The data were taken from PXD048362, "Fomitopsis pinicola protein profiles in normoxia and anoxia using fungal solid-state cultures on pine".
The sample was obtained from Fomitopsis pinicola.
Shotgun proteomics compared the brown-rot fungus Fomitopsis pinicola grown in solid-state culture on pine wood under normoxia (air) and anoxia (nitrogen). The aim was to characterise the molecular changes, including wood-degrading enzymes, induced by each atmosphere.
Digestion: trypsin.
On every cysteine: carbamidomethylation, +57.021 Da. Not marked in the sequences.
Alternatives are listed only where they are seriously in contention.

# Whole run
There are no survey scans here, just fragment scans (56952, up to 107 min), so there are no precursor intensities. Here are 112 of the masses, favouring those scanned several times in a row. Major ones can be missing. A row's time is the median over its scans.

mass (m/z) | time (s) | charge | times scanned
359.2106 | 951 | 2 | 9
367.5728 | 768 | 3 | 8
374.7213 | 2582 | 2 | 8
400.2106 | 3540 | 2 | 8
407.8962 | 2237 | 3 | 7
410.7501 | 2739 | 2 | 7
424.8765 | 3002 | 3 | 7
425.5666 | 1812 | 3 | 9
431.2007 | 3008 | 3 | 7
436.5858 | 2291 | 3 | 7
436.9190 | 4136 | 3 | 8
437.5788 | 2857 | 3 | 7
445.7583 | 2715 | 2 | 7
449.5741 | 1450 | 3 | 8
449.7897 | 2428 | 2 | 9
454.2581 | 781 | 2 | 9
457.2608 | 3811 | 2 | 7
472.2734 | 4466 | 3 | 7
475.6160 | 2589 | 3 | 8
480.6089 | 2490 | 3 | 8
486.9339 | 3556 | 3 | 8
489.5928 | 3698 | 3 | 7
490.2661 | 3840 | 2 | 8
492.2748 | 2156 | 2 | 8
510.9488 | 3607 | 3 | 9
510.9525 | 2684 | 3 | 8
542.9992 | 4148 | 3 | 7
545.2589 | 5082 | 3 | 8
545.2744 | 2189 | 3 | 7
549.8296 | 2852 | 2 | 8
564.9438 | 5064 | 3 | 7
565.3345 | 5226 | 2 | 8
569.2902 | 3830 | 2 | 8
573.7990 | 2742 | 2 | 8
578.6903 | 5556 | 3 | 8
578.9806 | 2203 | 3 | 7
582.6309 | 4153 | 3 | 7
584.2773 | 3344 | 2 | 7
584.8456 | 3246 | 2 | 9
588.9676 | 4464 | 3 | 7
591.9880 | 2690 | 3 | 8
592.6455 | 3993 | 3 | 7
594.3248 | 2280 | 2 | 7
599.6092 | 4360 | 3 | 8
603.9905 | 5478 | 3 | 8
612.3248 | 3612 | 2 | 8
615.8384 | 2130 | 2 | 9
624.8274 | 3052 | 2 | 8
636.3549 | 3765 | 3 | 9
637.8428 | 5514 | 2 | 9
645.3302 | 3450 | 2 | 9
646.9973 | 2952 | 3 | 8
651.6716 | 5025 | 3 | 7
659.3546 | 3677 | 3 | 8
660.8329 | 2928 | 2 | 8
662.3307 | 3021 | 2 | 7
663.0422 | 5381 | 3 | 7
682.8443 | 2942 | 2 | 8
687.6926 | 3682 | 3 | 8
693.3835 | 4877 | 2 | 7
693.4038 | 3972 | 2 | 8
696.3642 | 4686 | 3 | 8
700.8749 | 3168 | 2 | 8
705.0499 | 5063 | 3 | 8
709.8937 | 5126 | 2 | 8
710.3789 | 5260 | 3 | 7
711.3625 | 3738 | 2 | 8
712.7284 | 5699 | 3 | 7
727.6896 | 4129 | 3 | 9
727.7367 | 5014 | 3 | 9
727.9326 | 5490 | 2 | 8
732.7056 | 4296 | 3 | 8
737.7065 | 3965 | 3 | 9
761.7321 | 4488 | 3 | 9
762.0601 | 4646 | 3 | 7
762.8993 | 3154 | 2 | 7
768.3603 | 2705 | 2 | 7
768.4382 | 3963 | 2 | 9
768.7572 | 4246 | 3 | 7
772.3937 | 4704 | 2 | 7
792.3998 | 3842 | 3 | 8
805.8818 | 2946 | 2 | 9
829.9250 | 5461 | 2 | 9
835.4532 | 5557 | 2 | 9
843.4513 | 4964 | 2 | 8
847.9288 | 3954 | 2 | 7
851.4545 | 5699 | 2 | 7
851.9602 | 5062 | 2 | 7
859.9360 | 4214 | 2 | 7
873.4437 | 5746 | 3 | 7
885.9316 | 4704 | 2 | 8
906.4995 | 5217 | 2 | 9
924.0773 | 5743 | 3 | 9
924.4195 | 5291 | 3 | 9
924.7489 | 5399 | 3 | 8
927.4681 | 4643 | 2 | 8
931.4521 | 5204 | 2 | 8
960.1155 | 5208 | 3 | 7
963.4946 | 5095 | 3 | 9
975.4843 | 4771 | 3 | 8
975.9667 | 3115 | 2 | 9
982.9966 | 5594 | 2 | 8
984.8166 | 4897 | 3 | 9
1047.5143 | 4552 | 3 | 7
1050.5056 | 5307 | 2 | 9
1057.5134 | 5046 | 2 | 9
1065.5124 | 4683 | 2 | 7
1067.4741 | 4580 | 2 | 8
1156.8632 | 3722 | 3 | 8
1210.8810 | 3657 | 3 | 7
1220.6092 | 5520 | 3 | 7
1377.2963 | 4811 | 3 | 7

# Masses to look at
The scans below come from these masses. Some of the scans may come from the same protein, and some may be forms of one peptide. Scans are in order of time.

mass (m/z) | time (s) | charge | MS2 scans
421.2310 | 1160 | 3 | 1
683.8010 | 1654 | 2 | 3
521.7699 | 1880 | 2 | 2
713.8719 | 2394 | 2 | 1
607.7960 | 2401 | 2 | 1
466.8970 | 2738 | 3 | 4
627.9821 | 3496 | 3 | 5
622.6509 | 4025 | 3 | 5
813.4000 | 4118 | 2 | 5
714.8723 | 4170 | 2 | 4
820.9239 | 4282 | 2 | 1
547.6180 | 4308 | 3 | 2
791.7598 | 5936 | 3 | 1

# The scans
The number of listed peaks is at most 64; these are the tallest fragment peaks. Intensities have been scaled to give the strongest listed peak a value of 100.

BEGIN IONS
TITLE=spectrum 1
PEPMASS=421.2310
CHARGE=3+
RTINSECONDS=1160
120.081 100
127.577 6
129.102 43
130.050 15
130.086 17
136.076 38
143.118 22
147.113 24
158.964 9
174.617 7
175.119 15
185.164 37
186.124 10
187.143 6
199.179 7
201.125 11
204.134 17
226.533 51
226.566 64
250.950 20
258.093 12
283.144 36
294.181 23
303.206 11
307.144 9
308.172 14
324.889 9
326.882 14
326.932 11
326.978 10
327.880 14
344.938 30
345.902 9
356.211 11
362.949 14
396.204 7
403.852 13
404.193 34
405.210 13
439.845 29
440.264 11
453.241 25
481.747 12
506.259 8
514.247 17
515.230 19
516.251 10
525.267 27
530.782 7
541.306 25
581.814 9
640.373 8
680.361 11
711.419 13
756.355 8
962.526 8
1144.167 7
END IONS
Sequence: VISGPQKEEFK
Estimated confidence: secure, 99%
Ion assignments: 147.113 [y1+]; 294.181 [y2+]; 680.361 [y5+]; 453.241 [y7++]; 481.747 [y8++]; 525.267 [y9++]; 581.814 [y10++]; 129.102 [y1-H2O+]; 130.086 [y1-NH3+]; 405.210 [y3-H2O+]; 396.204 [y6-NH3++]; 185.164 [a2+]; 120.081 [Imm-F]

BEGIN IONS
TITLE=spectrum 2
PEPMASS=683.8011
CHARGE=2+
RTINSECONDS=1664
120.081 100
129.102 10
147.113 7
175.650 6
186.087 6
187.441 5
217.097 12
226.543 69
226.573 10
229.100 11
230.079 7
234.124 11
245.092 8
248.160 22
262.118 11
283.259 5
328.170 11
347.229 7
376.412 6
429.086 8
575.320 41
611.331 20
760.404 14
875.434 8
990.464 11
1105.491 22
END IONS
Sequence: FNDDDGQPMVTK
Estimated confidence: secure, 99%
Ion assignments: 147.113 [y1+]; 248.160 [y2+]; 347.229 [y3+]; 575.320 [y5+]; 760.404 [y7+]; 875.434 [y8+]; 990.464 [y9+]; 1105.491 [y10+]; 262.118 [b2+]; 129.102 [y1-H2O+]; 245.092 [b2-NH3+]; 234.124 [a2+]; 186.087 [internal GQ]; 229.100 [internal PM]; 230.079 [internal ND]; 328.170 [internal PMV]; 120.081 [Imm-F]

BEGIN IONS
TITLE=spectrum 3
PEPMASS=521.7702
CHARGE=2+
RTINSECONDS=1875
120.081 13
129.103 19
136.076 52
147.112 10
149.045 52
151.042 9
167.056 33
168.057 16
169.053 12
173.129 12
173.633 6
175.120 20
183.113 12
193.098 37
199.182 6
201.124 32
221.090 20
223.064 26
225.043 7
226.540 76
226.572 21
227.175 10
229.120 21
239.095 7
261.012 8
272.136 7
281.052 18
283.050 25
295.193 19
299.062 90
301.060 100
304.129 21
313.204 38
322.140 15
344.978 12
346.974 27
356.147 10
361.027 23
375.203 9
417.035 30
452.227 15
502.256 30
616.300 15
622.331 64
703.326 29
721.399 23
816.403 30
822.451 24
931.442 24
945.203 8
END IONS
Sequence: GYTVVAYNR
Estimated confidence: secure, 99%
Ion assignments: 175.120 [y1+]; 452.227 [y3+]; 622.331 [y5+]; 721.399 [y6+]; 822.451 [y7+]; 221.090 [b2+]; 322.140 [b3+]; 272.136 [y2-NH3+]; 304.129 [b3-H2O+]; 193.098 [a2+]; 136.076 [Imm-Y]

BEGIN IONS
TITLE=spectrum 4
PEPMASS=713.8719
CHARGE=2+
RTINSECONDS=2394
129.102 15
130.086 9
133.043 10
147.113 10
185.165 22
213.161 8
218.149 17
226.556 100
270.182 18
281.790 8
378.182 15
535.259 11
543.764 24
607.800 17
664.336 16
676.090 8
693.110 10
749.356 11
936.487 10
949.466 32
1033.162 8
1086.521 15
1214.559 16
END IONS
Sequence: VLGAHSIEELCAK
Estimated confidence: secure, 99%
Ion assignments: 147.113 [y1+]; 218.149 [y2+]; 378.182 [y3+]; 749.356 [y6+]; 949.466 [y8+]; 1086.521 [y9+]; 543.764 [y9++]; 607.800 [y11++]; 664.336 [y12++]; 213.161 [b2+]; 270.182 [b3+]; 936.487 [b9+]; 129.102 [y1-H2O+]; 130.086 [y1-NH3+]; 535.259 [y9-NH3++]; 185.165 [a2+]; 133.043 [Imm-C(cam)]

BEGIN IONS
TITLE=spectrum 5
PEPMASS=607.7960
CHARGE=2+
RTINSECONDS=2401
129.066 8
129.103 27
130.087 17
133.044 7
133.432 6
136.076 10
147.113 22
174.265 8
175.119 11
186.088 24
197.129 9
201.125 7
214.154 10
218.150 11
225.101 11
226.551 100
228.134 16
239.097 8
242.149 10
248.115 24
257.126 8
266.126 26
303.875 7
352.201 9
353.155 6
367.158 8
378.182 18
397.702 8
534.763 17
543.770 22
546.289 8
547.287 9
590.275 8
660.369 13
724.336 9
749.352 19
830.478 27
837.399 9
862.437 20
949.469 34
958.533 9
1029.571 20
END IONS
Against scan 4, this peptide measures about 212.15 Da lighter. The peaks in common include that scan's y1+, y2+, y3+, y6+, y8+ and y9++. Moved by the same mass: scan 4's b9+ to 724.336 (b7+ here).
Sequence: GAHSIEELCAK
Estimated confidence: secure, 99%
Ion assignments: 147.113 [y1+]; 218.150 [y2+]; 378.182 [y3+]; 749.352 [y6+]; 862.437 [y7+]; 949.469 [y8+]; 543.770 [y9++]; 129.066 [b2+]; 266.126 [b3+]; 353.155 [b4+]; 724.336 [b7+]; 129.103 [y1-H2O+]; 130.087 [y1-NH3+]; 201.125 [y2-NH3+]; 534.763 [y9-H2O++]; 248.115 [b3-H2O+]; 225.101 [internal HS]; 133.044 [Imm-C(cam)]

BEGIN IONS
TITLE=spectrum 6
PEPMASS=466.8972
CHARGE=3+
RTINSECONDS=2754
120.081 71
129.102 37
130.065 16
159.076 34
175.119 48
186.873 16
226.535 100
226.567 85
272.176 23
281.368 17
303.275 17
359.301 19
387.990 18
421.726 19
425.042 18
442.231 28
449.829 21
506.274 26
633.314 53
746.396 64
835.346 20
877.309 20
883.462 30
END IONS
Sequence: TGEDIHINWTGR
Estimated confidence: probable, 90%
Ion assignments: 175.119 [y1+]; 633.314 [y5+]; 746.396 [y6+]; 883.462 [y7+]; 442.231 [y7++]; 159.076 [b2+]

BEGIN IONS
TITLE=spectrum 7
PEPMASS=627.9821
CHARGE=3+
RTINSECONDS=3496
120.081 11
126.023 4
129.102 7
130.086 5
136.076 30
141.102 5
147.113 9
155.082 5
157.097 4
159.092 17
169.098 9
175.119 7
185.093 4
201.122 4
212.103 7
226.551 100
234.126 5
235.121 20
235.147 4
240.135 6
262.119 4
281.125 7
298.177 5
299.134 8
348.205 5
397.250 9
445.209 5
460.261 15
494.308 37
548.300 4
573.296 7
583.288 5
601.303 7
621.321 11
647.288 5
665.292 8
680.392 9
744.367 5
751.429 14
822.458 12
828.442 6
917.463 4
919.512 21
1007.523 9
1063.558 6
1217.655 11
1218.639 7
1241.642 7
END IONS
Sequence: YGPSLM[Oxidation]PGGSPAAWPHIK
Estimated confidence: secure, 99%
Ion assignments: 147.113 [y1+]; 397.250 [y3+]; 494.308 [y4+]; 680.392 [y5+]; 751.429 [y6+]; 822.458 [y7+]; 919.512 [y8+]; 460.261 [y8++]; 1063.558 [y10+]; 1217.655 [y12+]; 665.292 [b6+]; 129.102 [y1-H2O+]; 130.086 [y1-NH3+]; 647.288 [b6-H2O+]; 141.102 [internal PA-CO]; 155.082 [internal GP]; 157.097 [internal PS-CO]; 169.098 [internal PA]; 185.093 [internal PS]; 201.122 [internal SL]; 212.103 [internal PGG]; 235.121 [internal PH]; 240.135 [internal PAA]; 298.177 [internal PSL]; 299.134 [internal PGGS]; 348.205 [internal PHI]; 445.209 [internal PSLM[Oxidation]]; 136.076 [Imm-Y]; 159.092 [Imm-W]

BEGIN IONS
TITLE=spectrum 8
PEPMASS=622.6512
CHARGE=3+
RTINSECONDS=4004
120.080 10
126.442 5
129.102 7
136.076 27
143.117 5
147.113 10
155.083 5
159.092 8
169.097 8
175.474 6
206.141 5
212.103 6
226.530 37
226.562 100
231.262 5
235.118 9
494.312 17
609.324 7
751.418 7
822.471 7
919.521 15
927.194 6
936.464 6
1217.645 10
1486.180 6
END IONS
Relative to scan 7, the neutral mass is about 15.99 Da lighter. Recurring here: scan 7's y1+, y4+, y6+, y7+, y8+ and y12+.
Sequence: YGPSLMPGGSPAAWPHIK
Estimated confidence: probable, 90%
Ion assignments: 147.113 [y1+]; 494.312 [y4+]; 751.418 [y6+]; 822.471 [y7+]; 919.521 [y8+]; 1217.645 [y12+]; 609.324 [y12++]; 129.102 [y1-H2O+]; 212.103 [internal PGG]; 136.076 [Imm-Y]; 159.092 [Imm-W]

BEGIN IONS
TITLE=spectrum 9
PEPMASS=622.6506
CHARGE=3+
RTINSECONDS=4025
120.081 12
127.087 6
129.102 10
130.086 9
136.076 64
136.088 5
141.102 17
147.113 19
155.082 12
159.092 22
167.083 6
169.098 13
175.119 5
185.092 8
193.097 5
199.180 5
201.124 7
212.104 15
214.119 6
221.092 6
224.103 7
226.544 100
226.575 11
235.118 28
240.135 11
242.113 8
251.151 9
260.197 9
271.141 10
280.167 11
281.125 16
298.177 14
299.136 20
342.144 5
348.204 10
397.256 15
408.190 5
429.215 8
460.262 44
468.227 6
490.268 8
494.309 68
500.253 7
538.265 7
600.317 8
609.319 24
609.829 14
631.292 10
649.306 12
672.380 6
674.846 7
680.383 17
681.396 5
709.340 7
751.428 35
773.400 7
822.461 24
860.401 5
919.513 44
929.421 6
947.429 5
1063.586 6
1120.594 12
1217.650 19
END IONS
The same precursor as scan 8 and at about the same time. Shared peaks include scan 8's y1+, y4+, y6+, y7+, y8+, y12+ and y12++.
Sequence: YGPSLMPGGSPAAWPHIK
Estimated confidence: secure, 99%
Ion assignments: 147.113 [y1+]; 260.197 [y2+]; 397.256 [y3+]; 494.309 [y4+]; 680.383 [y5+]; 751.428 [y6+]; 822.461 [y7+]; 919.513 [y8+]; 460.262 [y8++]; 1063.586 [y10+]; 1120.594 [y11+]; 1217.650 [y12+]; 609.319 [y12++]; 674.846 [y13++]; 221.092 [b2+]; 649.306 [b6+]; 860.401 [b9+]; 947.429 [b10+]; 129.102 [y1-H2O+]; 130.086 [y1-NH3+]; 600.317 [y12-H2O++]; 500.253 [b5-H2O+]; 631.292 [b6-H2O+]; 929.421 [b10-H2O+]; 193.097 [a2+]; 127.087 [internal GP-CO]; 141.102 [internal PA-CO]; 155.082 [internal GP]; 167.083 [internal PS-H2O]; 169.098 [internal PA]; 185.092 [internal PS]; 201.124 [internal SL]; 212.104 [internal PGG]; 224.103 [internal GPS-H2O]; 235.118 [internal PH]; 240.135 [internal PAA]; 242.113 [internal GPS]; 251.151 [internal HI]; 280.167 [internal PSL-H2O]; 298.177 [internal PSL]; 299.136 [internal PGGS]; 348.204 [internal PHI]; 429.215 [internal PSLM]; 136.076 [Imm-Y]; 159.092 [Imm-W]

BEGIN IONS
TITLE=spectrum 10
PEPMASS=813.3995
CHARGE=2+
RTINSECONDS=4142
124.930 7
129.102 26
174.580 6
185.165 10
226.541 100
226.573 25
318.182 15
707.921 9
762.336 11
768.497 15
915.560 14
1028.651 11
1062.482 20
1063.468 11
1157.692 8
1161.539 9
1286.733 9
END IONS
Sequence: GFLFVGSGVSGGEEGAR
Estimated confidence: probable, 90%
Ion assignments: 762.336 [y8+]; 1062.482 [y12+]; 1161.539 [y13+]; 318.182 [b3+]

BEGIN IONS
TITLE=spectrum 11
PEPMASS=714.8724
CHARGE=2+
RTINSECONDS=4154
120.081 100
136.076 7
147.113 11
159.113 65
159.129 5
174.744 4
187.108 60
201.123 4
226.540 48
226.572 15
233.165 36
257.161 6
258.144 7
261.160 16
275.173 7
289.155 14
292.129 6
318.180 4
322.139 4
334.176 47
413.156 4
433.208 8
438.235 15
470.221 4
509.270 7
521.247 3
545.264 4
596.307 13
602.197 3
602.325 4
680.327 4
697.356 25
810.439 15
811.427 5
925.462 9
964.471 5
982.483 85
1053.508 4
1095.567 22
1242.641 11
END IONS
Sequence: SVFLGDITSAYQK
Estimated confidence: secure, 99%
Ion assignments: 147.113 [y1+]; 275.173 [y2+]; 438.235 [y3+]; 509.270 [y4+]; 596.307 [y5+]; 697.356 [y6+]; 810.439 [y7+]; 925.462 [y8+]; 982.483 [y9+]; 1095.567 [y10+]; 1242.641 [y11+]; 187.108 [b2+]; 334.176 [b3+]; 257.161 [y2-H2O+]; 258.144 [y2-NH3+]; 680.327 [y6-NH3+]; 964.471 [y9-H2O+]; 159.113 [a2+]; 233.165 [internal FL-CO]; 261.160 [internal FL]; 292.129 [internal YQ]; 318.180 [internal FLG]; 322.139 [internal SAY]; 433.208 [internal FLGD]; 120.081 [Imm-F]; 136.076 [Imm-Y]

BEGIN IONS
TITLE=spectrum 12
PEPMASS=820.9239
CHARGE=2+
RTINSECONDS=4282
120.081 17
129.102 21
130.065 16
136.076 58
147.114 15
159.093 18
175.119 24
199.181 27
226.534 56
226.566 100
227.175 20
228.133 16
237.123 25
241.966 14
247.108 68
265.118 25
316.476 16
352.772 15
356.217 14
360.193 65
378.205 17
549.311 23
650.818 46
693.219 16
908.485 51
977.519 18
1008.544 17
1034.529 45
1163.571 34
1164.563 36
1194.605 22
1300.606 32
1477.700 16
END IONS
Sequence: GLGLHEGEIADIFNR
Estimated confidence: secure, 99%
Ion assignments: 175.119 [y1+]; 549.311 [y4+]; 1034.529 [y9+]; 1163.571 [y10+]; 1300.606 [y11+]; 650.818 [y11++]; 228.133 [b3+]; 977.519 [b10+]; 120.081 [Imm-F]

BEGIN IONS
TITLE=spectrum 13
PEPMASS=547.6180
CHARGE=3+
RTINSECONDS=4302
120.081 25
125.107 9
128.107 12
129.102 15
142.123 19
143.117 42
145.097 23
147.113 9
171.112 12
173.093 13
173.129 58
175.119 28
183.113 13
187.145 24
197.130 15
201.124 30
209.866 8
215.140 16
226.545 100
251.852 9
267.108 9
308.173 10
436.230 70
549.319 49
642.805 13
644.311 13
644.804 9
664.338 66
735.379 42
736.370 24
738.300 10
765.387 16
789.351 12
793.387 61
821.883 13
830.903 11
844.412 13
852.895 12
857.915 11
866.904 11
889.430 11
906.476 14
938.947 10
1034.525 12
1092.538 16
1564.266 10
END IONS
Same neutral mass as scan 12, at another charge and at about the same time. Shared peaks include that scan's y1+, y4+ and y9+.
Sequence: GLGLHEGEIADIFNR
Estimated confidence: secure, 99%
Ion assignments: 175.119 [y1+]; 436.230 [y3+]; 549.319 [y4+]; 735.379 [y6+]; 1034.525 [y9+]; 171.112 [b2+]; 664.338 [b7+]; 793.387 [b8+]; 906.476 [b9+]; 1092.538 [b11+]; 143.117 [a2+]; 765.387 [a8+]; 267.108 [internal HE]; 308.173 [internal GLH]; 120.081 [Imm-F]

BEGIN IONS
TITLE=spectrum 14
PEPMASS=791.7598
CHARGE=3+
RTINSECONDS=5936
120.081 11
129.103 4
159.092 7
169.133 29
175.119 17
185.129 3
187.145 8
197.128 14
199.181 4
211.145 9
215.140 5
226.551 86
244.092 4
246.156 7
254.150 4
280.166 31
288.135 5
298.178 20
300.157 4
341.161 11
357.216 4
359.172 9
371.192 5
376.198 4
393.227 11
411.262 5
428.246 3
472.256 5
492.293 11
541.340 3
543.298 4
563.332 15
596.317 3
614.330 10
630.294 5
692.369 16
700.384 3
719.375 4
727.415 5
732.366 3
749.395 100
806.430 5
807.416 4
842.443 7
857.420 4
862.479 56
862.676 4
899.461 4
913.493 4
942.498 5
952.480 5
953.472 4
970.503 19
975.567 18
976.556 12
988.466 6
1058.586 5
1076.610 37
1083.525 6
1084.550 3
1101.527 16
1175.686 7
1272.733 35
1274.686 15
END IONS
Sequence: WTAIAALDAGMPVTLIGEAVFAR
Estimated confidence: secure, 99%
Ion assignments: 175.119 [y1+]; 246.156 [y2+]; 393.227 [y3+]; 492.293 [y4+]; 563.332 [y5+]; 692.369 [y6+]; 749.395 [y7+]; 862.479 [y8+]; 975.567 [y9+]; 1076.610 [y10+]; 1175.686 [y11+]; 1272.733 [y12+]; 288.135 [b2+]; 359.172 [b3+]; 472.256 [b4+]; 543.298 [b5+]; 614.330 [b6+]; 727.415 [b7+]; 842.443 [b8+]; 970.503 [b10+]; 1101.527 [b11+]; 376.198 [y3-NH3+]; 732.366 [y7-NH3+]; 942.498 [y19-H2O++]; 341.161 [b3-H2O+]; 596.317 [b6-H2O+]; 952.480 [b10-H2O+]; 1083.525 [b11-H2O+]; 169.133 [internal PV-CO]; 185.129 [internal AI]; 187.145 [internal TL-CO]; 197.128 [internal PV]; 215.140 [internal TL]; 244.092 [internal DAG]; 280.166 [internal PVT-H2O]; 298.178 [internal PVT]; 300.157 [internal ALD]; 357.216 [internal TAIA]; 371.192 [internal AALD]; 411.262 [internal PVTL]; 120.081 [Imm-F]; 159.092 [Imm-W]

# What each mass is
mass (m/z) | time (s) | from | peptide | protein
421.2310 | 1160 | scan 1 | VISGPQKEEFK | 6-phosphogluconate dehydrogenase, decarboxylating (S8G1G7)
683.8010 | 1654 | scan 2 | FNDDDGQPMVTK | 6-phosphogluconate dehydrogenase, decarboxylating (S8G1G7)
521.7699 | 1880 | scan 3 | GYTVVAYNR | 6-phosphogluconate dehydrogenase, decarboxylating (S8G1G7)
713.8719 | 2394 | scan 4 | VLGAHSIEELCAK | 6-phosphogluconate dehydrogenase, decarboxylating (S8G1G7)
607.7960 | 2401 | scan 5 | GAHSIEELCAK | 6-phosphogluconate dehydrogenase, decarboxylating (S8G1G7)
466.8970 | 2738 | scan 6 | TGEDIHINWTGR | 6-phosphogluconate dehydrogenase, decarboxylating (S8G1G7)
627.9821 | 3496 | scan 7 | YGPSLM[Oxidation]PGGSPAAWPHIK | 6-phosphogluconate dehydrogenase, decarboxylating (S8G1G7)
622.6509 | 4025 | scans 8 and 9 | YGPSLMPGGSPAAWPHIK | 6-phosphogluconate dehydrogenase, decarboxylating (S8G1G7)
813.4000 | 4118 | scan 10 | GFLFVGSGVSGGEEGAR | 6-phosphogluconate dehydrogenase, decarboxylating (S8G1G7)
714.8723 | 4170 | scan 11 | SVFLGDITSAYQK | 6-phosphogluconate dehydrogenase, decarboxylating (S8G1G7)
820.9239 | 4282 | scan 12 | GLGLHEGEIADIFNR | 6-phosphogluconate dehydrogenase, decarboxylating (S8G1G7)
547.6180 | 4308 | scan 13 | GLGLHEGEIADIFNR | 6-phosphogluconate dehydrogenase, decarboxylating (S8G1G7)
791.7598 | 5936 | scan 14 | WTAIAALDAGMPVTLIGEAVFAR | 6-phosphogluconate dehydrogenase, decarboxylating (S8G1G7)

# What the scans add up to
- Scans 1, 2, 3, 4, 5, 6, 7, 8, 9, 10, 11, 12, 13 and 14: 11 peptides of 6-phosphogluconate dehydrogenase, decarboxylating (FOMPIDRAFT_1021897, S8G1G7, Fomitopsis schrenkii). These scans cover residues 28-36, 54-66, 122-156, 209-223, 243-254, 267-289, 304-314, 371-383 and 469-480 of its 491 residues.